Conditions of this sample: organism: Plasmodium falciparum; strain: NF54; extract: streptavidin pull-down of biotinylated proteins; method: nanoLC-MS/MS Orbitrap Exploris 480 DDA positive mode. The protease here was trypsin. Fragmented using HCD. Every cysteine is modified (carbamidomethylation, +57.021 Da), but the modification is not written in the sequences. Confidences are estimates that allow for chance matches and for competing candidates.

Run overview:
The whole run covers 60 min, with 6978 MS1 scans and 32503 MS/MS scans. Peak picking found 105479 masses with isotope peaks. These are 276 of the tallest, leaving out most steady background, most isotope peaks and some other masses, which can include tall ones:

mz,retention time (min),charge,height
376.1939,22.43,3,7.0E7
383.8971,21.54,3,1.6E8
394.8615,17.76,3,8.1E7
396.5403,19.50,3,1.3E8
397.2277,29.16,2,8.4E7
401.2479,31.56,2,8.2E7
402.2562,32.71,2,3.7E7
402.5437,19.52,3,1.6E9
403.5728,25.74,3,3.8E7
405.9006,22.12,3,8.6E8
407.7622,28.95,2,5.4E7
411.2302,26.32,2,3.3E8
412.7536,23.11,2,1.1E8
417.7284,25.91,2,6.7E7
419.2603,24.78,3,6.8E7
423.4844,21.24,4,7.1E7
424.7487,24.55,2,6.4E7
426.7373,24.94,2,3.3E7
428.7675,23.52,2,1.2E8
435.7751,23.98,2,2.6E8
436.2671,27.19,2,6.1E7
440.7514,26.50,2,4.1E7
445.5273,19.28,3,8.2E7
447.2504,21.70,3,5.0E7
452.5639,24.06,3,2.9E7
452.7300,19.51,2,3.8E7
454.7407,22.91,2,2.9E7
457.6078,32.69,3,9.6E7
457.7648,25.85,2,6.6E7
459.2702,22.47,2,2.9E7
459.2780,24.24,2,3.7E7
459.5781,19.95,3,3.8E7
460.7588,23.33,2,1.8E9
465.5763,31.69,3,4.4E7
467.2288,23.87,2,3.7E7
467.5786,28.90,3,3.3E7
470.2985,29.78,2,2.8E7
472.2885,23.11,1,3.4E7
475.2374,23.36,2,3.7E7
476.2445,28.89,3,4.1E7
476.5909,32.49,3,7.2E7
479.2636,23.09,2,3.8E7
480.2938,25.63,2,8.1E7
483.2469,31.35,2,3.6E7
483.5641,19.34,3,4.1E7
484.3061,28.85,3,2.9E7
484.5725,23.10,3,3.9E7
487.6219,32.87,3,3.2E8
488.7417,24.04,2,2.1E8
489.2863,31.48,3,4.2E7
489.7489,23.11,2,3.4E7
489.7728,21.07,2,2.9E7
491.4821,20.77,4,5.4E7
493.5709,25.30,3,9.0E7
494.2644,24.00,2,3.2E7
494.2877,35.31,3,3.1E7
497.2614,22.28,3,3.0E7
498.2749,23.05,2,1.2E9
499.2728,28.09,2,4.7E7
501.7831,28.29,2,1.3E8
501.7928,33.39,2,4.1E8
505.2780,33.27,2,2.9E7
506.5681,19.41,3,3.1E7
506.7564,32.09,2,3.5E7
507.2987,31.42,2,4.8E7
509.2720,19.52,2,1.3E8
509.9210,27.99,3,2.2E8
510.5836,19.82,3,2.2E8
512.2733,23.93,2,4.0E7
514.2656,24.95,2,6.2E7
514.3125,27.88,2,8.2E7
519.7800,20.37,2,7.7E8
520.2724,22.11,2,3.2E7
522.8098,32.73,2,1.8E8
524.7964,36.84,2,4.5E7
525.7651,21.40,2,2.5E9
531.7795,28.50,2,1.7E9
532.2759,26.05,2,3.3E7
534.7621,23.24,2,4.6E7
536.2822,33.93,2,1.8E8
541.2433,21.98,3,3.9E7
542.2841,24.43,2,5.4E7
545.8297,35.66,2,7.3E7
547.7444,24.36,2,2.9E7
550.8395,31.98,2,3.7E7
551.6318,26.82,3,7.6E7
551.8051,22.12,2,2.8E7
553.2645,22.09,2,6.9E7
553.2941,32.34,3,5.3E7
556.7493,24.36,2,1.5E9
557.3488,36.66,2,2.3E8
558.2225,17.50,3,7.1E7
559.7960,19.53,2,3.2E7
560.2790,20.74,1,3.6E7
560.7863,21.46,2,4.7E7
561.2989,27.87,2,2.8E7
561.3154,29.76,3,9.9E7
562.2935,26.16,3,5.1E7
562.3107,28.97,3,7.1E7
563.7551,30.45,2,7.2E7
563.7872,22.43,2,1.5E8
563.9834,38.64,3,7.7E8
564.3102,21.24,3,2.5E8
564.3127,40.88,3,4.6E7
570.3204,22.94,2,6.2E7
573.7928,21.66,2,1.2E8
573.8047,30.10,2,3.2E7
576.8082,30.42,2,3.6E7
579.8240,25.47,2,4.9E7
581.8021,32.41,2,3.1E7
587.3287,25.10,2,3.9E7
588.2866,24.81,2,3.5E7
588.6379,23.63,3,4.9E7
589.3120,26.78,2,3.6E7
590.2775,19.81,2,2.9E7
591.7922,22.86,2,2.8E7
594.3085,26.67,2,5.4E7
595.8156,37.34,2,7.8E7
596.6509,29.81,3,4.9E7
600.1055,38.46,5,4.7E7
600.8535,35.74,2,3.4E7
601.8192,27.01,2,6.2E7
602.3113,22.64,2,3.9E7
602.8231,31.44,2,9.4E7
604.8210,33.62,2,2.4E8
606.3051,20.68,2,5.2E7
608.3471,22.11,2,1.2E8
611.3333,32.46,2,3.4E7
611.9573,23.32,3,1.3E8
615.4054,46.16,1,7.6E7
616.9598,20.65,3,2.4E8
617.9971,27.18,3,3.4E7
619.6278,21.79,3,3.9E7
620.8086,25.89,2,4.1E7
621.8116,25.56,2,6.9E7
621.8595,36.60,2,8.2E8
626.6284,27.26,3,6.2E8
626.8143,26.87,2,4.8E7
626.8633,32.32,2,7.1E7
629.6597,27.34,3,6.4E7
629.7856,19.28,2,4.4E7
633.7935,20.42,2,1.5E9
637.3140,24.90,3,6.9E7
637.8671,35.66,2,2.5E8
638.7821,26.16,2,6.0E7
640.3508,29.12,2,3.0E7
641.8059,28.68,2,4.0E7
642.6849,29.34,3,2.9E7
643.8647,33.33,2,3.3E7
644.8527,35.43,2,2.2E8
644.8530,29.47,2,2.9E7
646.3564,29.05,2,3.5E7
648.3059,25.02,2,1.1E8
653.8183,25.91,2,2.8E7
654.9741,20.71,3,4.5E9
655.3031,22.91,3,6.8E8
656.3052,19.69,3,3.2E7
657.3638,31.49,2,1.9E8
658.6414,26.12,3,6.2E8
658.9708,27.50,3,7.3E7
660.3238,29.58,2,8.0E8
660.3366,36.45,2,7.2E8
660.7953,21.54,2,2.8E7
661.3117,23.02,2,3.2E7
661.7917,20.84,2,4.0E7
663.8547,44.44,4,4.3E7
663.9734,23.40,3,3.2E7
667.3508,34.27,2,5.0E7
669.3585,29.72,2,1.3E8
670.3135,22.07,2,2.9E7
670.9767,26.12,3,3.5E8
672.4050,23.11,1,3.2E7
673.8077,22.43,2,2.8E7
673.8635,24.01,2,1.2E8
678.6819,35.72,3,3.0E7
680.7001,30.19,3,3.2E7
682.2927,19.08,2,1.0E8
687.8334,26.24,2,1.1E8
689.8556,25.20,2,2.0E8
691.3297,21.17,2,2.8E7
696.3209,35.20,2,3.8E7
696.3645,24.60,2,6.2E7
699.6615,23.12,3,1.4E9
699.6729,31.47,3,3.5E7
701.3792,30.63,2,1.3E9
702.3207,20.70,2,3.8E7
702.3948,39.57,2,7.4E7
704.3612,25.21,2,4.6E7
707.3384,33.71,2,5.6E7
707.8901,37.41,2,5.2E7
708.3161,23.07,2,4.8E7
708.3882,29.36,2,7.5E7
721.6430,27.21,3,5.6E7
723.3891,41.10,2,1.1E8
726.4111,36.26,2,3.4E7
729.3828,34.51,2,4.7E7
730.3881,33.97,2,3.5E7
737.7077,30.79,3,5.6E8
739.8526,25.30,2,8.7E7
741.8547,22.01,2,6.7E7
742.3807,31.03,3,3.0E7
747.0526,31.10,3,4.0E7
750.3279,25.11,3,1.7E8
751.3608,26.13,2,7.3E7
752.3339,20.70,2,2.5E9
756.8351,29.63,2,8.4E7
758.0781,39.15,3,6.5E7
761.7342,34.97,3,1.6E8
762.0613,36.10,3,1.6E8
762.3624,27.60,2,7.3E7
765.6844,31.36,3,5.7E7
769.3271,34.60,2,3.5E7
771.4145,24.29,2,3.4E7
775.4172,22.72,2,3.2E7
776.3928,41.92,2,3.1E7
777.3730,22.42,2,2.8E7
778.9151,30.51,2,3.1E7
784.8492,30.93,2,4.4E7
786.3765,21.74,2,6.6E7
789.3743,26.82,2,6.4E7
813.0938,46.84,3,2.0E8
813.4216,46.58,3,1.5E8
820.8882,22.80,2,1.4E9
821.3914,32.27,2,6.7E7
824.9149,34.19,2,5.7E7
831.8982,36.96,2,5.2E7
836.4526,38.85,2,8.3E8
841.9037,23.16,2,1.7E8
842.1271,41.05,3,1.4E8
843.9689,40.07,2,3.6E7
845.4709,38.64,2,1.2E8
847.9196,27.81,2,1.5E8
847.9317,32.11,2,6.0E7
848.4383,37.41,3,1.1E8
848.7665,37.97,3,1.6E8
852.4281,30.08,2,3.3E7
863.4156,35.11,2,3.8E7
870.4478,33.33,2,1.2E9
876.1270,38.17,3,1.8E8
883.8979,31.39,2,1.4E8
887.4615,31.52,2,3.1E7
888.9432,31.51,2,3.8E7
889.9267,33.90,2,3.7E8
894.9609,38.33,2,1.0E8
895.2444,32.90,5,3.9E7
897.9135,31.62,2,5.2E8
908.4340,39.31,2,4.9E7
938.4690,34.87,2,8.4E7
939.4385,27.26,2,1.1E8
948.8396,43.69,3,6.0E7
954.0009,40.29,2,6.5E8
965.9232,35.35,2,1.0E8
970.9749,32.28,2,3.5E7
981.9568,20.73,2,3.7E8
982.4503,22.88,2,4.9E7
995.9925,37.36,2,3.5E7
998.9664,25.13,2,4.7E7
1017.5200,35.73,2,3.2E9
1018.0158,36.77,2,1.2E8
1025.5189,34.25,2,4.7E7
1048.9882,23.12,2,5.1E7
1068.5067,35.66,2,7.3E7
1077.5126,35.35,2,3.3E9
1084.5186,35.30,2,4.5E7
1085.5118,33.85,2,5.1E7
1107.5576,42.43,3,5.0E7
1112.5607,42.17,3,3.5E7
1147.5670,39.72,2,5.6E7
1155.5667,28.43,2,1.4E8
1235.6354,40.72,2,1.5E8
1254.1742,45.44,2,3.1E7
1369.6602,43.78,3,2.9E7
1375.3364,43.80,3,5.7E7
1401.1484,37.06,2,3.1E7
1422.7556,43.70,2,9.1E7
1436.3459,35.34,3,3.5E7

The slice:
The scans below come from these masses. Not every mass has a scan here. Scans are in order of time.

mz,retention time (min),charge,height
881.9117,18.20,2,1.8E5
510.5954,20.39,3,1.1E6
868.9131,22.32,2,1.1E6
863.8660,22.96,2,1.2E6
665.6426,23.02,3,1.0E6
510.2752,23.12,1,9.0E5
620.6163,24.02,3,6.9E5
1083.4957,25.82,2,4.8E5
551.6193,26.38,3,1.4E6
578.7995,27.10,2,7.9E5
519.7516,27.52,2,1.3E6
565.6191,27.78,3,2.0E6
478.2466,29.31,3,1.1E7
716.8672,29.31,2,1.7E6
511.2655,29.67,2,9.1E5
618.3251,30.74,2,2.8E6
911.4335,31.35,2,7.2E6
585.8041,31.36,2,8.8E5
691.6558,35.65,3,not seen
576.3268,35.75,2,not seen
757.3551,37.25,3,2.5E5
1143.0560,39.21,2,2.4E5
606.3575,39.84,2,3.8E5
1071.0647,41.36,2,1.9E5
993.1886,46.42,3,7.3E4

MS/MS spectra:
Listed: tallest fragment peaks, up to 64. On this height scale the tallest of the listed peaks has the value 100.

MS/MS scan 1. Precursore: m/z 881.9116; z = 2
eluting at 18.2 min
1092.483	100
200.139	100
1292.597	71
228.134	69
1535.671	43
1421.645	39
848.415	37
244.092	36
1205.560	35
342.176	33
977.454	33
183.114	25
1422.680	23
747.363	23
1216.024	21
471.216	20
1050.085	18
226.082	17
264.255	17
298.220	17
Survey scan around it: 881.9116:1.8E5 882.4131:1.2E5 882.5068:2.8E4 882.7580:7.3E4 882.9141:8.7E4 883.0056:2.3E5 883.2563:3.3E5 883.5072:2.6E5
Peptide: NLNESIDETNEQQTK [0.99]
Fragment assignments: 747.363 -> y6; 848.415 -> y7; 977.454 -> y8; 1092.483 -> y9; 1205.560 -> y10; 1292.597 -> y11; 1421.645 -> y12; 1535.671 -> y13; 228.134 -> b2; 342.176 -> b3; 471.216 -> b4; 200.139 -> a2; 226.082 -> int NE-H2O; 244.092 -> int NE

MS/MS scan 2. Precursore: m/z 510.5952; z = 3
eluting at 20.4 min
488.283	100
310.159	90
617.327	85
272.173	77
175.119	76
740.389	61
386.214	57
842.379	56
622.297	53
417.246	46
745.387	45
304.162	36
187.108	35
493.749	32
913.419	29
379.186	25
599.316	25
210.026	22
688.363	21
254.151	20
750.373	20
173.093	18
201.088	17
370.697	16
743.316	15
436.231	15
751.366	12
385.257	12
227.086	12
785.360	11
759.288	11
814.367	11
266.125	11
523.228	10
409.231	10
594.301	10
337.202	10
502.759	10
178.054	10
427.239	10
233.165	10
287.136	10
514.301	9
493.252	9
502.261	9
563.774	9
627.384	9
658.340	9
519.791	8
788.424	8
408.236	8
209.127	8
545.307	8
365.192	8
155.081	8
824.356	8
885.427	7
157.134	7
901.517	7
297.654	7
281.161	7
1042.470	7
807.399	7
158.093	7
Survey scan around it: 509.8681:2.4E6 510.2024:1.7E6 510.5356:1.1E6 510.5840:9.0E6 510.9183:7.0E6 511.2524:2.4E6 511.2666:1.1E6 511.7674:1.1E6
Peptide: DVNYHIDKDGVVR [0.90]
Fragment assignments: 175.119 -> y1; 545.307 -> y5; 337.202 -> y6++; 788.424 -> y7; 901.517 -> y8; 519.791 -> y9++; 658.340 -> y11++; 158.093 -> y1-NH3; 187.108 -> a2

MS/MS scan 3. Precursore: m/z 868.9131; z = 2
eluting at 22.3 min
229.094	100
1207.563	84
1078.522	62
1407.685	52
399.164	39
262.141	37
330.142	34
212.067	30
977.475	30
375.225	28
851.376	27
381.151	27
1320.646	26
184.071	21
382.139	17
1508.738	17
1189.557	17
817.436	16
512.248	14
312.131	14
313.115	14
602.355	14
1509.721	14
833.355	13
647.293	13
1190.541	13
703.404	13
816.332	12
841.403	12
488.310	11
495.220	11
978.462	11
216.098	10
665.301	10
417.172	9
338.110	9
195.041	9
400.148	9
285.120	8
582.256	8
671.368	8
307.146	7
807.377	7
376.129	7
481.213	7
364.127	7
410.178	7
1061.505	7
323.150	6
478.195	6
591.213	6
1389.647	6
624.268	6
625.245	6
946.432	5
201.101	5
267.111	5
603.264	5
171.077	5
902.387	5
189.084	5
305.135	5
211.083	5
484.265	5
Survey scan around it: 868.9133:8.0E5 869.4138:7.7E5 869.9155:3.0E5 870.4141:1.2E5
Peptide: NNTSIETCNTNIIDK [0.99]
Fragment assignments: 262.141 -> y2; 375.225 -> y3; 488.310 -> y4; 602.355 -> y5; 703.404 -> y6; 817.436 -> y7; 977.475 -> y8; 1078.522 -> y9; 1207.563 -> y10; 1320.646 -> y11; 1407.685 -> y12; 1508.738 -> y13; 229.094 -> b2; 330.142 -> b3; 417.172 -> b4; 1061.505 -> y9-NH3; 1189.557 -> y10-H2O; 1190.541 -> y10-NH3; 211.083 -> b2-H2O; 212.067 -> b2-NH3; 312.131 -> b3-H2O; 313.115 -> b3-NH3; 399.164 -> b4-H2O; 400.148 -> b4-NH3; 512.248 -> b5-H2O; 201.101 -> a2; 216.098 -> int NT; 376.129 -> int TCN

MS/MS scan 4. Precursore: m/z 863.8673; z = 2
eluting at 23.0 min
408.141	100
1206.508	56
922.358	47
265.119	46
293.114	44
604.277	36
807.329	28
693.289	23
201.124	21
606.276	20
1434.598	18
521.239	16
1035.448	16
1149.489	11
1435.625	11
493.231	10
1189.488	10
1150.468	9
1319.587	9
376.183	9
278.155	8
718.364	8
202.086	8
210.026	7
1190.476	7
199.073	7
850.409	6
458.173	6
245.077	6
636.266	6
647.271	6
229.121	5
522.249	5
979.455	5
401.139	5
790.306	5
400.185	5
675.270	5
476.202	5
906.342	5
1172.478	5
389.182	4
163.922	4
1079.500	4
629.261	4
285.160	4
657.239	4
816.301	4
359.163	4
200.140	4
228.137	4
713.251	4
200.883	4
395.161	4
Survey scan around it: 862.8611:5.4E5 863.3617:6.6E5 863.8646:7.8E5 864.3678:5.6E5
Peptide: YEDIGNIDNGDNEMK [0.99]
Fragment assignments: 278.155 -> y2; 521.239 -> y4; 636.266 -> y5; 693.289 -> y6; 807.329 -> y7; 922.358 -> y8; 1035.448 -> y9; 1149.489 -> y10; 1319.587 -> y12; 1434.598 -> y13; 293.114 -> b2; 408.141 -> b3; 1206.508 -> b11; 389.182 -> y3-H2O; 790.306 -> y7-NH3; 395.161 -> y7-H2O++; 675.270 -> b6-NH3; 265.119 -> a2; 201.124 -> int DI-CO; 229.121 -> int DI; 245.077 -> int ED; 400.185 -> int DIGN

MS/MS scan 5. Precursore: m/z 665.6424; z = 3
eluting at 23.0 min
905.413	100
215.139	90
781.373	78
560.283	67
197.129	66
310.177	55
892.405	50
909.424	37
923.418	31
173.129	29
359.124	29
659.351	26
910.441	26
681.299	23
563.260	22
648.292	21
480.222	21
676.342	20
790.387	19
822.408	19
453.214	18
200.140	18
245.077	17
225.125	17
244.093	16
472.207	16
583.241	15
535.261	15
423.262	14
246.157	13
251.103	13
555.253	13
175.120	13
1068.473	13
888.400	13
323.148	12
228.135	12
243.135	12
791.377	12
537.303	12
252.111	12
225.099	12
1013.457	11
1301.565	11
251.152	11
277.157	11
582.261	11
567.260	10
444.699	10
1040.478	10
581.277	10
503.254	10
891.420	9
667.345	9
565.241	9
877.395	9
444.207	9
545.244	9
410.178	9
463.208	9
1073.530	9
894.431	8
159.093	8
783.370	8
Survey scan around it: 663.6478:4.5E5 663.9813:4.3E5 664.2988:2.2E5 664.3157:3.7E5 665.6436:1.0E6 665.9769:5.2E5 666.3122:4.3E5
Peptide: EINSHLNDYQDENLYK [0.99]
Fragment assignments: 310.177 -> y2; 423.262 -> y3; 537.303 -> y4; 781.373 -> y6; 909.424 -> y7; 1301.565 -> y10; 243.135 -> b2; 444.207 -> b4; 581.277 -> b5; 923.418 -> b8; 891.420 -> y7-H2O; 892.405 -> y7-NH3; 225.125 -> b2-H2O; 563.260 -> b5-H2O; 676.342 -> b6-H2O; 790.387 -> b7-H2O; 791.377 -> b7-NH3; 905.413 -> b8-H2O; 453.214 -> b8-H2O++; 1068.473 -> b9-H2O; 215.139 -> a2; 200.140 -> int IN-CO; 225.099 -> int SH; 228.135 -> int IN; 244.093 -> int QD; 245.077 -> int DE; 251.152 -> int HL; 277.157 -> int LY; 472.207 -> int DENL; 480.222 -> int HLND

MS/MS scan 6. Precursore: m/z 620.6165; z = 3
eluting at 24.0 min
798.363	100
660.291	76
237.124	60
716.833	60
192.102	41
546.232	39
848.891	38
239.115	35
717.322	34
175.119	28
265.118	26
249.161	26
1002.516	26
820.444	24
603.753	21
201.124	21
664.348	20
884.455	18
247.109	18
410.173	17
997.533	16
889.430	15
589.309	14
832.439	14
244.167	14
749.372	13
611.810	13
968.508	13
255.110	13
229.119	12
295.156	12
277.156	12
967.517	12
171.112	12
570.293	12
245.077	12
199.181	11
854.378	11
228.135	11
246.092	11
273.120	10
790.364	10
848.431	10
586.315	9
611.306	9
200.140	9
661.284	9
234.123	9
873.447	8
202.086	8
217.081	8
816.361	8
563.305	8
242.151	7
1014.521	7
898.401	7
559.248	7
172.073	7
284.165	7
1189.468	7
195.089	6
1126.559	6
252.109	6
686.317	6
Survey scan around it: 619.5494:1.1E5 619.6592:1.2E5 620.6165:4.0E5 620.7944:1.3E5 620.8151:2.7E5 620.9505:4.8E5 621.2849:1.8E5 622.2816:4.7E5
Peptide: YTYILDEEEDERER [0.99]
Fragment assignments: 175.119 -> y1; 589.309 -> y4; 295.156 -> y4++; 546.232 -> y8++; 603.753 -> y9++; 660.291 -> y10++; 716.833 -> y11++; 798.363 -> y12++; 848.891 -> y13++; 265.118 -> b2; 686.317 -> y5-H2O; 1189.468 -> y9-NH3; 247.109 -> b2-H2O; 410.173 -> b3-H2O; 237.124 -> a2; 201.124 -> int LD-CO; 217.081 -> int DE-CO; 229.119 -> int LD; 245.077 -> int DE; 249.161 -> int YI-CO; 277.156 -> int YI
Further peaks fit a co-eluting peptide: NGTFGVTSSIEK, charge 2, m/z 620.32; its peaks: 172.073 -> b2; 273.120 -> b3; 563.305 -> y5; 664.348 -> y6; 820.444 -> y8; 967.517 -> y9

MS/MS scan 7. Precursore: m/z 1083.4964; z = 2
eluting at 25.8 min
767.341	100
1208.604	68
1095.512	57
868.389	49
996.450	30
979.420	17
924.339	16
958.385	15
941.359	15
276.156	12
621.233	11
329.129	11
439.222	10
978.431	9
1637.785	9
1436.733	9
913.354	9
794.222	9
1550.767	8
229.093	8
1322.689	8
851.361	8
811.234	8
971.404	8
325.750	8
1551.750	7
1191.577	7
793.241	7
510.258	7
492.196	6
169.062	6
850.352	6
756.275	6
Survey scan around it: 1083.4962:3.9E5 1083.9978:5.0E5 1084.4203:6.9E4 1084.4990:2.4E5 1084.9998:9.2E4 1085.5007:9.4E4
Peptide: ANNNDSDNIIVQTPCAYEK [0.99]
Fragment assignments: 276.156 -> y2; 439.222 -> y3; 510.258 -> y4; 767.341 -> y6; 868.389 -> y7; 996.450 -> y8; 1095.512 -> y9; 1208.604 -> y10; 1550.767 -> y13; 1637.785 -> y14; 958.385 -> b9; 851.361 -> y7-NH3; 978.431 -> y8-H2O; 979.420 -> y8-NH3; 1191.577 -> y10-NH3; 169.062 -> b2-NH3; 941.359 -> b9-NH3; 229.093 -> int NN; 329.129 -> int PCA; 492.196 -> int PCAY; 621.233 -> int PCAYE

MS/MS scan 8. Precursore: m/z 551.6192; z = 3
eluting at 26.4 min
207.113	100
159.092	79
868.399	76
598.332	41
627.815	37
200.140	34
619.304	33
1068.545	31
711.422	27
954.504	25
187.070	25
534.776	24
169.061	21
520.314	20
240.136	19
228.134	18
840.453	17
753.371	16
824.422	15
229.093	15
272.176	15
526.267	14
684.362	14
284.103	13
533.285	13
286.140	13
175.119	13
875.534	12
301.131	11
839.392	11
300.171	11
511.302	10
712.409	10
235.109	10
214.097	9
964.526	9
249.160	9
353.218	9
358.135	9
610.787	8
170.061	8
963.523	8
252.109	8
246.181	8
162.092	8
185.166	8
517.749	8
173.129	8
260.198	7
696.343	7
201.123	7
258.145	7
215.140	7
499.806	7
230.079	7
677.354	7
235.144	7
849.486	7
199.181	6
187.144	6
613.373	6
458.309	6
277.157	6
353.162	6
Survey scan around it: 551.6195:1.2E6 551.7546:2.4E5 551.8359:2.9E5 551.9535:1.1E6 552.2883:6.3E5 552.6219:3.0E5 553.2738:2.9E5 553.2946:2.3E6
Peptide: EGVLWNNEISHQVK [0.99]
Fragment assignments: 246.181 -> y2; 511.302 -> y4; 598.332 -> y5; 711.422 -> y6; 840.453 -> y7; 954.504 -> y8; 1068.545 -> y9; 534.776 -> y9++; 627.815 -> y10++; 684.362 -> y11++; 187.070 -> b2; 286.140 -> b3; 526.267 -> y9-NH3++; 619.304 -> y10-NH3++; 169.061 -> b2-H2O; 258.145 -> a3; 173.129 -> int IS-CO; 200.140 -> int QV-CO; 201.123 -> int IS; 228.134 -> int QV; 229.093 -> int NN; 272.176 -> int LW-CO; 300.171 -> int LW; 301.131 -> int WN; 358.135 -> int NNE; 159.092 -> Imm-W

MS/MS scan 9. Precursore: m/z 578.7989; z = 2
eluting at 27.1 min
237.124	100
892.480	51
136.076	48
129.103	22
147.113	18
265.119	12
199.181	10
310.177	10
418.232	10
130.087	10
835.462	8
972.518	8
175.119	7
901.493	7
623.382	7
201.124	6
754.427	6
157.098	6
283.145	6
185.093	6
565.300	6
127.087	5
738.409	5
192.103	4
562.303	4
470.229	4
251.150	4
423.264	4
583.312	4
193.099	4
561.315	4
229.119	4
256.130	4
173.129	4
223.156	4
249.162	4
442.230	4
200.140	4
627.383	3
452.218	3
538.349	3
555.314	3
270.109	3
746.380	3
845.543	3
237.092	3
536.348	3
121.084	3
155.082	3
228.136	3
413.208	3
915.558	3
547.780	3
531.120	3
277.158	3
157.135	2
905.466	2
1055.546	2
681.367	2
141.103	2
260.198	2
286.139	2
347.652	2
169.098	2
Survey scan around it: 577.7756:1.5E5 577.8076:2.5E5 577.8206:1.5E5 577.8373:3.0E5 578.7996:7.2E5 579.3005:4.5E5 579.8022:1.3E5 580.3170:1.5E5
Peptide: TYGPDSLIYK [0.99]
Fragment assignments: 147.113 -> y1; 310.177 -> y2; 423.264 -> y3; 536.348 -> y4; 623.382 -> y5; 738.409 -> y6; 835.462 -> y7; 418.232 -> y7++; 892.480 -> y8; 1055.546 -> y9; 265.119 -> b2; 129.103 -> y1-H2O; 130.087 -> y1-NH3; 237.124 -> a2; 127.087 -> int GP-CO; 155.082 -> int GP; 173.129 -> int SL-CO; 201.124 -> int SL; 249.162 -> int IY-CO; 270.109 -> int GPD; 277.158 -> int IY; 413.208 -> int PDSL; 136.076 -> Imm-Y

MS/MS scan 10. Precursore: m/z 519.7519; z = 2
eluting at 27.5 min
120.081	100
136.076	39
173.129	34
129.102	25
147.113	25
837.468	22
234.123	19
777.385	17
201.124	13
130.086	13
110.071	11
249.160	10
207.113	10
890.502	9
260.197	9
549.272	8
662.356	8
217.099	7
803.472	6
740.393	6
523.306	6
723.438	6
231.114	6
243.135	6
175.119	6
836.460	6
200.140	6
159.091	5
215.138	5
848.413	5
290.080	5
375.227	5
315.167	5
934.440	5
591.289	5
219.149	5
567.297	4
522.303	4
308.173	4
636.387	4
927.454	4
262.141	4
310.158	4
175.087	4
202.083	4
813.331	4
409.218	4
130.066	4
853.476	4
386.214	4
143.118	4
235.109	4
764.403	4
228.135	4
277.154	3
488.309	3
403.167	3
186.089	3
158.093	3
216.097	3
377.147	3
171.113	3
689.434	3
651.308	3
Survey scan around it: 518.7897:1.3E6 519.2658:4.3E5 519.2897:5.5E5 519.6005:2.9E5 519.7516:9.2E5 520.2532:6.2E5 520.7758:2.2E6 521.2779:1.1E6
Peptide: NFDICEIK [0.99]
Fragment assignments: 147.113 -> y1; 260.197 -> y2; 549.272 -> y4; 662.356 -> y5; 777.385 -> y6; 377.147 -> b3; 129.102 -> y1-H2O; 130.086 -> y1-NH3; 234.123 -> a2; 403.167 -> int ICE; 120.081 -> Imm-F
Further peaks fit a co-eluting peptide: SINSLIYAR, charge 2, m/z 518.79; its peaks: 175.119 -> y1; 201.124 -> b2; 315.167 -> b3; 409.218 -> y3; 522.303 -> y4; 836.460 -> y7

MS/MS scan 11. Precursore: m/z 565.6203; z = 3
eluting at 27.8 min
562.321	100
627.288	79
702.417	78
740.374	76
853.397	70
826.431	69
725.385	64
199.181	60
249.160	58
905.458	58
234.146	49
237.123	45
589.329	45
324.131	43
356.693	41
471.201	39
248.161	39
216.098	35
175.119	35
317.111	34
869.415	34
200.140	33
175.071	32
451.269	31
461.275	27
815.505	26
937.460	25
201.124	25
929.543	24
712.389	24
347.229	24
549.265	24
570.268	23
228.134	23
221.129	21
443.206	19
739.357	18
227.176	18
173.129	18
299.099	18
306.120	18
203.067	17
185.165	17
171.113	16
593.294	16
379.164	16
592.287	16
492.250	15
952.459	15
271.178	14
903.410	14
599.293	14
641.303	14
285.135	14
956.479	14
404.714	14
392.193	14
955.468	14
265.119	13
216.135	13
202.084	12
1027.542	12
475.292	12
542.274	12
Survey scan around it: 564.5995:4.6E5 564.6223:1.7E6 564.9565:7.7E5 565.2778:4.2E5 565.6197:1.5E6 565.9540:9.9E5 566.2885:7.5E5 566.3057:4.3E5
Peptide: GEHFVGLETYTNISK [0.99]
Fragment assignments: 234.146 -> y2; 347.229 -> y3; 461.275 -> y4; 562.321 -> y5; 725.385 -> y6; 826.431 -> y7; 955.468 -> y8; 324.131 -> b3; 471.201 -> b4; 570.268 -> b5; 627.288 -> b6; 740.374 -> b7; 869.415 -> b8; 216.135 -> y2-H2O; 404.714 -> y7-H2O++; 937.460 -> y8-H2O; 306.120 -> b3-H2O; 952.459 -> b9-H2O; 443.206 -> a4; 542.274 -> a5; 599.293 -> a6; 379.164 -> int YTN; 492.250 -> int YTNI; 956.479 -> y8 iso1

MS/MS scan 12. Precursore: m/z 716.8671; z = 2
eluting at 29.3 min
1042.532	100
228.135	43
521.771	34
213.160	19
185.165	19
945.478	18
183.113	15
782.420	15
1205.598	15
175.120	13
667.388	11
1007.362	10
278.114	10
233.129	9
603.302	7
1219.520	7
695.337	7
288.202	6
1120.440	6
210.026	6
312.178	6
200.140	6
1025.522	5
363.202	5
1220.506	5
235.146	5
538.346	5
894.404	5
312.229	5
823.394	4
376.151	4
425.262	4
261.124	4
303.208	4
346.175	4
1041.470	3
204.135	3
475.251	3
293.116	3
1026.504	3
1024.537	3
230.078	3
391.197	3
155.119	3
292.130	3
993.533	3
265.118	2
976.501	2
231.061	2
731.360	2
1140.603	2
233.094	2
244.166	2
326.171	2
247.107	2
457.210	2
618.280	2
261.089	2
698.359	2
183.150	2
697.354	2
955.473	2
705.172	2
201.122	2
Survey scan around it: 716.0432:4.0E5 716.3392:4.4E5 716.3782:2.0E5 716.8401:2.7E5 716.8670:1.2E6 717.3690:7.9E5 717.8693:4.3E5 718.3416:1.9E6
Peptide: GAVYPYDELLHR [0.99]
Fragment assignments: 175.120 -> y1; 312.178 -> y2; 425.262 -> y3; 538.346 -> y4; 667.388 -> y5; 782.420 -> y6; 945.478 -> y7; 1042.532 -> y8; 521.771 -> y8++; 1205.598 -> y9; 603.302 -> y9++; 228.135 -> b3; 391.197 -> b4; 200.140 -> a3; 363.202 -> a4; 233.129 -> int YP-CO; 261.124 -> int YP; 376.151 -> int PYD; 618.280 -> int PYDEL; 731.360 -> int PYDELL

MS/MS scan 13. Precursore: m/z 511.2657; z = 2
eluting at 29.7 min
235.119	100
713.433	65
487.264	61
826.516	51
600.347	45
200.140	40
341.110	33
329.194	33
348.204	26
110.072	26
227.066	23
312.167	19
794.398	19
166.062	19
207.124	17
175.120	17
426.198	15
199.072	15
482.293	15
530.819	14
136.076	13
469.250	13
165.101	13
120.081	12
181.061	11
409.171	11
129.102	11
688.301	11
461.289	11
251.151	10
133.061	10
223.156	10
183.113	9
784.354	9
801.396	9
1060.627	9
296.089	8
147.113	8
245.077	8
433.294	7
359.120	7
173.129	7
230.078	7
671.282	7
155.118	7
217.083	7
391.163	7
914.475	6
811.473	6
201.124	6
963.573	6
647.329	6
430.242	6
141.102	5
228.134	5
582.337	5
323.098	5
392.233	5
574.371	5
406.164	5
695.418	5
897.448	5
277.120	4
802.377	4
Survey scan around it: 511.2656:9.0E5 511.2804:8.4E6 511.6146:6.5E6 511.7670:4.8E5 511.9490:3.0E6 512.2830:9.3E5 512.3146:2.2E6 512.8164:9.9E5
Peptide: NIFEEIEK [0.35] / something unlisted [0.65]
Fragment assignments: 147.113 -> y1; 647.329 -> y5; 794.398 -> y6; 228.134 -> b2; 129.102 -> y1-H2O; 200.140 -> a2; 120.081 -> Imm-F
Further peaks fit a co-eluting peptide: EDNIPHIIIGTPGR, charge 3, m/z 511.28; its peaks: 175.120 -> y1; 245.077 -> b2; 329.194 -> y3; 359.120 -> b3; 430.242 -> y4; 487.264 -> y5; 600.347 -> y6; 713.433 -> y7; 826.516 -> y8; 963.573 -> y9; 1060.627 -> y10

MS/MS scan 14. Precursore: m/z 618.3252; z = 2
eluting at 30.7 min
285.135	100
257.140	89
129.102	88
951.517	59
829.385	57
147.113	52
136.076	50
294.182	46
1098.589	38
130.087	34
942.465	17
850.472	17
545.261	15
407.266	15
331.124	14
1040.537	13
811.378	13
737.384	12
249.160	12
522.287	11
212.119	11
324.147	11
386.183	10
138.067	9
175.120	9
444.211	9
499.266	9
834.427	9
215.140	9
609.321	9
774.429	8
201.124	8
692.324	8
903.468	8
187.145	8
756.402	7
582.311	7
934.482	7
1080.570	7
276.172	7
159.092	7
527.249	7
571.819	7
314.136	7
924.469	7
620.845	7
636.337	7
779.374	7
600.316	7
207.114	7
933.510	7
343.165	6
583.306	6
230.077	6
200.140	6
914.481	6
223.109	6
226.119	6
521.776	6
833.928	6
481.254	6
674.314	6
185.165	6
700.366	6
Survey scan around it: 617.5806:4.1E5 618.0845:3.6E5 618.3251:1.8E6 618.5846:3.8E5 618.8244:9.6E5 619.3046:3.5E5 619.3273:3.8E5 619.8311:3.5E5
Peptide: HFTLTNDIFK [0.99]
Fragment assignments: 147.113 -> y1; 294.182 -> y2; 407.266 -> y3; 636.337 -> y5; 737.384 -> y6; 850.472 -> y7; 951.517 -> y8; 1098.589 -> y9; 285.135 -> b2; 386.183 -> b3; 499.266 -> b4; 600.316 -> b5; 829.385 -> b7; 942.465 -> b8; 129.102 -> y1-H2O; 130.087 -> y1-NH3; 276.172 -> y2-H2O; 933.510 -> y8-H2O; 934.482 -> y8-NH3; 1080.570 -> y9-H2O; 481.254 -> b4-H2O; 582.311 -> b5-H2O; 811.378 -> b7-H2O; 257.140 -> a2; 914.481 -> a8; 609.321 -> parent-H2O++; 187.145 -> int TL-CO; 215.140 -> int TL; 230.077 -> int ND; 331.124 -> int TND; 444.211 -> int LTND

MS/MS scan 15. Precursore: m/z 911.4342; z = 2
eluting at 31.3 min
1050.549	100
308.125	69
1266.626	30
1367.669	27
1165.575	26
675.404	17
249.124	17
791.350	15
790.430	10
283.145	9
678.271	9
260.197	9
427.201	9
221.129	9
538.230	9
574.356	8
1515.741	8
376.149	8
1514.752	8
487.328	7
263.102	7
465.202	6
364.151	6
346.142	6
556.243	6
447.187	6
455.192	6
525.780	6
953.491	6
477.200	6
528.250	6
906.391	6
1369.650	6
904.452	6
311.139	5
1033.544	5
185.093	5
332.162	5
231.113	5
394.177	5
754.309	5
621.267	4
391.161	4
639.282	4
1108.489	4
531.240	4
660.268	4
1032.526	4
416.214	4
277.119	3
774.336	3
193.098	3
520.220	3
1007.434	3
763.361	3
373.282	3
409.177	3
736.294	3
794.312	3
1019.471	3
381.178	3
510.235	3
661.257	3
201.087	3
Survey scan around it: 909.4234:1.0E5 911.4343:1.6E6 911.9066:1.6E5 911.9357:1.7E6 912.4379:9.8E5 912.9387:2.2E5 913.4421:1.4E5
Peptide: SGYFTTDPYDTSNIIK [0.99]
Fragment assignments: 260.197 -> y2; 373.282 -> y3; 487.328 -> y4; 574.356 -> y5; 675.404 -> y6; 790.430 -> y7; 953.491 -> y8; 1050.549 -> y9; 525.780 -> y9++; 1165.575 -> y10; 1266.626 -> y11; 1367.669 -> y12; 1514.752 -> y13; 308.125 -> b3; 455.192 -> b4; 556.243 -> b5; 1032.526 -> y9-H2O; 538.230 -> b5-H2O; 639.282 -> b6-H2O; 754.309 -> b7-H2O; 427.201 -> a4; 528.250 -> a5; 221.129 -> int FT-CO; 231.113 -> int FT-H2O; 249.124 -> int FT; 283.145 -> int YF-CO; 311.139 -> int YF; 376.149 -> int DPY; 416.214 -> int TSNI; 465.202 -> int FTTD; 477.200 -> int TDPY; 678.271 -> int PYDTSN

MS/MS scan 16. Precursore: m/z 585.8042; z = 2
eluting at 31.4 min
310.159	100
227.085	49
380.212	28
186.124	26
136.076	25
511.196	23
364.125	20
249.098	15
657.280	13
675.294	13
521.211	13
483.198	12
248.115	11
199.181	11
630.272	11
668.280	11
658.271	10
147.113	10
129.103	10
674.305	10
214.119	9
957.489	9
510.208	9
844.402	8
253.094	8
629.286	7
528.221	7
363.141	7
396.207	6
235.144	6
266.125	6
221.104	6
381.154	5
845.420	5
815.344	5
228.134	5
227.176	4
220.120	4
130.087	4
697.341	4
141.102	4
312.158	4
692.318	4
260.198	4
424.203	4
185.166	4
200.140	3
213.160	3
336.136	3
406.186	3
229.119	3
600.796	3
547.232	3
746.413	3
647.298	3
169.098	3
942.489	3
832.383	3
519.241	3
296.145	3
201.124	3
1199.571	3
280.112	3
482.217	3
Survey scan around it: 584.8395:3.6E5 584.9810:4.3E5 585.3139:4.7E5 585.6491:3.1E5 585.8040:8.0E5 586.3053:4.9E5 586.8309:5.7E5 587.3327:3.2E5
Peptide: NVIFCNYLK [0.99]
Fragment assignments: 147.113 -> y1; 260.198 -> y2; 697.341 -> y5; 844.402 -> y6; 957.489 -> y7; 214.119 -> b2; 129.103 -> y1-H2O; 130.087 -> y1-NH3; 186.124 -> a2; 136.076 -> Imm-Y

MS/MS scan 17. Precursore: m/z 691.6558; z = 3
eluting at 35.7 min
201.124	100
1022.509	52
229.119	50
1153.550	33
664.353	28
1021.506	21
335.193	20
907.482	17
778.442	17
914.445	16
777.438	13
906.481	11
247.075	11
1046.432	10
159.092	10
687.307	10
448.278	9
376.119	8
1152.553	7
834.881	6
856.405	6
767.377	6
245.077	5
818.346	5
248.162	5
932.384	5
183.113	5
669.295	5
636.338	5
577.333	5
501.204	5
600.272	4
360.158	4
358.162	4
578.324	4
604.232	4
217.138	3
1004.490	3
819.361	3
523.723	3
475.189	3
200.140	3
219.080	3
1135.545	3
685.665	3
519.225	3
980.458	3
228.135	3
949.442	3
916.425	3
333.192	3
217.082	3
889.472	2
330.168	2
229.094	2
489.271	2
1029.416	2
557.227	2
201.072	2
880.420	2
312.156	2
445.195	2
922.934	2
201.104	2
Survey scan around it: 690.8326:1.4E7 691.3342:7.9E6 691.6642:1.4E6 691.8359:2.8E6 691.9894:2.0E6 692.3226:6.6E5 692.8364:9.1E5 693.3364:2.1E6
Peptide: RNDDVSMNNIFMFNVEK [0.90]
Fragment assignments: 489.271 -> y4; 636.338 -> y5; 767.377 -> y6; 914.445 -> y7; 501.204 -> b4; 600.272 -> b5; 687.307 -> b6; 818.346 -> b7; 932.384 -> b8; 1046.432 -> b9; 523.723 -> b9++; 669.295 -> b6-H2O; 1029.416 -> b9-NH3

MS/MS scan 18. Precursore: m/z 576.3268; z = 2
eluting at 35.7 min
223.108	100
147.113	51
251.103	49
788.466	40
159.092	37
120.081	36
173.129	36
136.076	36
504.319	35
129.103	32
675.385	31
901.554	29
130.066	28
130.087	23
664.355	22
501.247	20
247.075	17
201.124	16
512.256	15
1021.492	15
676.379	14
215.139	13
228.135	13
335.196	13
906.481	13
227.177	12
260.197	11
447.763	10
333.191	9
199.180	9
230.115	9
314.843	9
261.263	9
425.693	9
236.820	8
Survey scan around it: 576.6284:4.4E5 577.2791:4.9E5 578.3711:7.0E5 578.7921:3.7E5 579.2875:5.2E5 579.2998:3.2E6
Peptide: SYLLGNPFIK [0.99]
Fragment assignments: 147.113 -> y1; 260.197 -> y2; 504.319 -> y4; 675.385 -> y6; 788.466 -> y7; 901.554 -> y8; 251.103 -> b2; 129.103 -> y1-H2O; 130.087 -> y1-NH3; 223.108 -> a2; 199.180 -> int LL-CO; 227.177 -> int LL; 120.081 -> Imm-F; 136.076 -> Imm-Y

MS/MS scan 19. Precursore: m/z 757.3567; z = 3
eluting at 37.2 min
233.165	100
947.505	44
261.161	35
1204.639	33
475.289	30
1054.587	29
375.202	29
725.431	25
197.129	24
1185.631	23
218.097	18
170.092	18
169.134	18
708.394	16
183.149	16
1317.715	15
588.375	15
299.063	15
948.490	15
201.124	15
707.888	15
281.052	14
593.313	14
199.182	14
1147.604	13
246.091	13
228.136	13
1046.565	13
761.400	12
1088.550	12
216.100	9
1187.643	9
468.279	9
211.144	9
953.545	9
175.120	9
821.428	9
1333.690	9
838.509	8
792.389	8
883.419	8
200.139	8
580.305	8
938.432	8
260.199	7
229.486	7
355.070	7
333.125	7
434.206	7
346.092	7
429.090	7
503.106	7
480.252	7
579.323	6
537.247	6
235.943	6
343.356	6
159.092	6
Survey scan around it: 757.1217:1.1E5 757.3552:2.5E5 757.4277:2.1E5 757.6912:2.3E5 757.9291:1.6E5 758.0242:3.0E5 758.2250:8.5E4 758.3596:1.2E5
Peptide: FINMSDDDFMTDIHISQIK [0.99]
Fragment assignments: 260.199 -> y2; 475.289 -> y4; 588.375 -> y5; 725.431 -> y6; 838.509 -> y7; 953.545 -> y8; 1054.587 -> y9; 1185.631 -> y10; 593.313 -> y10++; 261.161 -> b2; 375.202 -> b3; 708.394 -> y6-NH3; 233.165 -> a2; 333.125 -> int NMS
Further peaks fit a co-eluting peptide: VPIGTVSVVDLVCR, charge 2, m/z 757.43; its peaks: 175.120 -> y1; 197.129 -> b2; 468.279 -> b5; 761.400 -> y6; 947.505 -> y8; 1046.565 -> y9; 1204.639 -> y11; 1317.715 -> y12

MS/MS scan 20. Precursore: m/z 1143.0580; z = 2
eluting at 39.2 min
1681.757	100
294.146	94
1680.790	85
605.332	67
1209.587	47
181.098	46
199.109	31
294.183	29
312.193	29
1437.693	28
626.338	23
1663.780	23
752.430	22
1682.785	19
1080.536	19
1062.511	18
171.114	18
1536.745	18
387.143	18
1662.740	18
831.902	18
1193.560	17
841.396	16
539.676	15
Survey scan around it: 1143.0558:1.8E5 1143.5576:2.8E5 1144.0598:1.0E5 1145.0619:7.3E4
Peptide: EIFVHPEDIELDNEPTLFQ [0.90]
Fragment assignments: 294.146 -> y2; 605.332 -> y5; 626.338 -> b5; 1080.536 -> b9; 1209.587 -> b10; 1437.693 -> b12; 1680.790 -> b14; 1062.511 -> b9-H2O; 1663.780 -> b14-NH3; 831.902 -> b14-H2O++; 171.114 -> int PT-CO; 181.098 -> int PT-H2O; 199.109 -> int PT; 294.183 -> int PTL-H2O; 312.193 -> int PTL

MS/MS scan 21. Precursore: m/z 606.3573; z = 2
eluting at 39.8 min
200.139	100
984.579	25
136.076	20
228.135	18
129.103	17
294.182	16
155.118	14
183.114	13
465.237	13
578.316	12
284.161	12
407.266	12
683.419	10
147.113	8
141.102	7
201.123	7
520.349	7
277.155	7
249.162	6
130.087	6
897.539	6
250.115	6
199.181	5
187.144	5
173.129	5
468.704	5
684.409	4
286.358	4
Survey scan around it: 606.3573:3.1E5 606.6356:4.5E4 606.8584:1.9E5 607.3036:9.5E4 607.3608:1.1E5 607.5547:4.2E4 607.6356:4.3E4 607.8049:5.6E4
Peptide: NISTLYIIFK [0.99]
Fragment assignments: 147.113 -> y1; 294.182 -> y2; 407.266 -> y3; 520.349 -> y4; 683.419 -> y5; 897.539 -> y7; 984.579 -> y8; 228.135 -> b2; 129.103 -> y1-H2O; 130.087 -> y1-NH3; 277.155 -> y2-NH3; 200.139 -> a2; 173.129 -> int IS-CO; 183.114 -> int IS-H2O; 201.123 -> int IS; 465.237 -> int STLY; 136.076 -> Imm-Y

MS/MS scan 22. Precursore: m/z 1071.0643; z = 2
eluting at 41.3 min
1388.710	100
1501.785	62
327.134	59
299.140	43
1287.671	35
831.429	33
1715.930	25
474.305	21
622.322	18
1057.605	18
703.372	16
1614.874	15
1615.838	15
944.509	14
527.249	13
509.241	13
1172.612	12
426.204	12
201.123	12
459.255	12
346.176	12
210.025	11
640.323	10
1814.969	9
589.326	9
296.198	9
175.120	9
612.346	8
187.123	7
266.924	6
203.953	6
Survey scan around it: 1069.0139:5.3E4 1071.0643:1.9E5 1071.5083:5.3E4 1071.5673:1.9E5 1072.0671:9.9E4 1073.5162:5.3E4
Peptide: YYVTLITDDLIQNDSVIR [0.99]
Fragment assignments: 175.120 -> y1; 474.305 -> y4; 589.326 -> y5; 703.372 -> y6; 831.429 -> y7; 944.509 -> y8; 1057.605 -> y9; 1172.612 -> y10; 1287.671 -> y11; 1388.710 -> y12; 1501.785 -> y13; 1614.874 -> y14; 1715.930 -> y15; 1814.969 -> y16; 327.134 -> b2; 426.204 -> b3; 527.249 -> b4; 640.323 -> b5; 509.241 -> b4-H2O; 622.322 -> b5-H2O; 299.140 -> a2; 201.123 -> int VT

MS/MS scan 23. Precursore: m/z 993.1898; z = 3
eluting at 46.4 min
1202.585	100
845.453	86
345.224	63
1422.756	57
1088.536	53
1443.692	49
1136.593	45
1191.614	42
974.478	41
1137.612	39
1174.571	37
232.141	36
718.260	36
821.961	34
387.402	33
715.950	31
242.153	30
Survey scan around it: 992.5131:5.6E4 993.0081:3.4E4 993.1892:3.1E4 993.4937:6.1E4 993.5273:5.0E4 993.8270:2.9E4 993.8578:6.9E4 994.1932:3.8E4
Peptide: ESIINSLHELWVLGAINNEGNLTDIGR [0.90]
Fragment assignments: 232.141 -> y2; 345.224 -> y3; 845.453 -> y8; 974.478 -> y9; 1088.536 -> y10; 1202.585 -> y11; 1443.692 -> y14; 1136.593 -> b10

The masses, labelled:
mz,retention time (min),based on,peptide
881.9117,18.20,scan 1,NLNESIDETNEQQTK
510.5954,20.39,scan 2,DVNYHIDKDGVVR
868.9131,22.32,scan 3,NNTSIETCNTNIIDK
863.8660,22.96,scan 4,YEDIGNIDNGDNEMK
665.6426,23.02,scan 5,EINSHLNDYQDENLYK
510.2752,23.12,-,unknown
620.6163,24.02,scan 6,YTYILDEEEDERER
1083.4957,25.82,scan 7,ANNNDSDNIIVQTPCAYEK
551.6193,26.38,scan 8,EGVLWNNEISHQVK
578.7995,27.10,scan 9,TYGPDSLIYK
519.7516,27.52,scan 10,NFDICEIK
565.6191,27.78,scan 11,GEHFVGLETYTNISK
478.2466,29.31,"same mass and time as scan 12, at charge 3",GAVYPYDELLHR
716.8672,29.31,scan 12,GAVYPYDELLHR
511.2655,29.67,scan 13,NIFEEIEK (only a guess)
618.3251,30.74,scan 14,HFTLTNDIFK
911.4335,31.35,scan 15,SGYFTTDPYDTSNIIK
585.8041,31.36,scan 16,NVIFCNYLK
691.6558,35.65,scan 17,RNDDVSMNNIFMFNVEK
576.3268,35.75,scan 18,SYLLGNPFIK
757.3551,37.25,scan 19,FINMSDDDFMTDIHISQIK
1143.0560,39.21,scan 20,EIFVHPEDIELDNEPTLFQ
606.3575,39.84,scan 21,NISTLYIIFK
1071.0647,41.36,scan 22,YYVTLITDDLIQNDSVIR
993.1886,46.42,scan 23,ESIINSLHELWVLGAINNEGNLTDIGR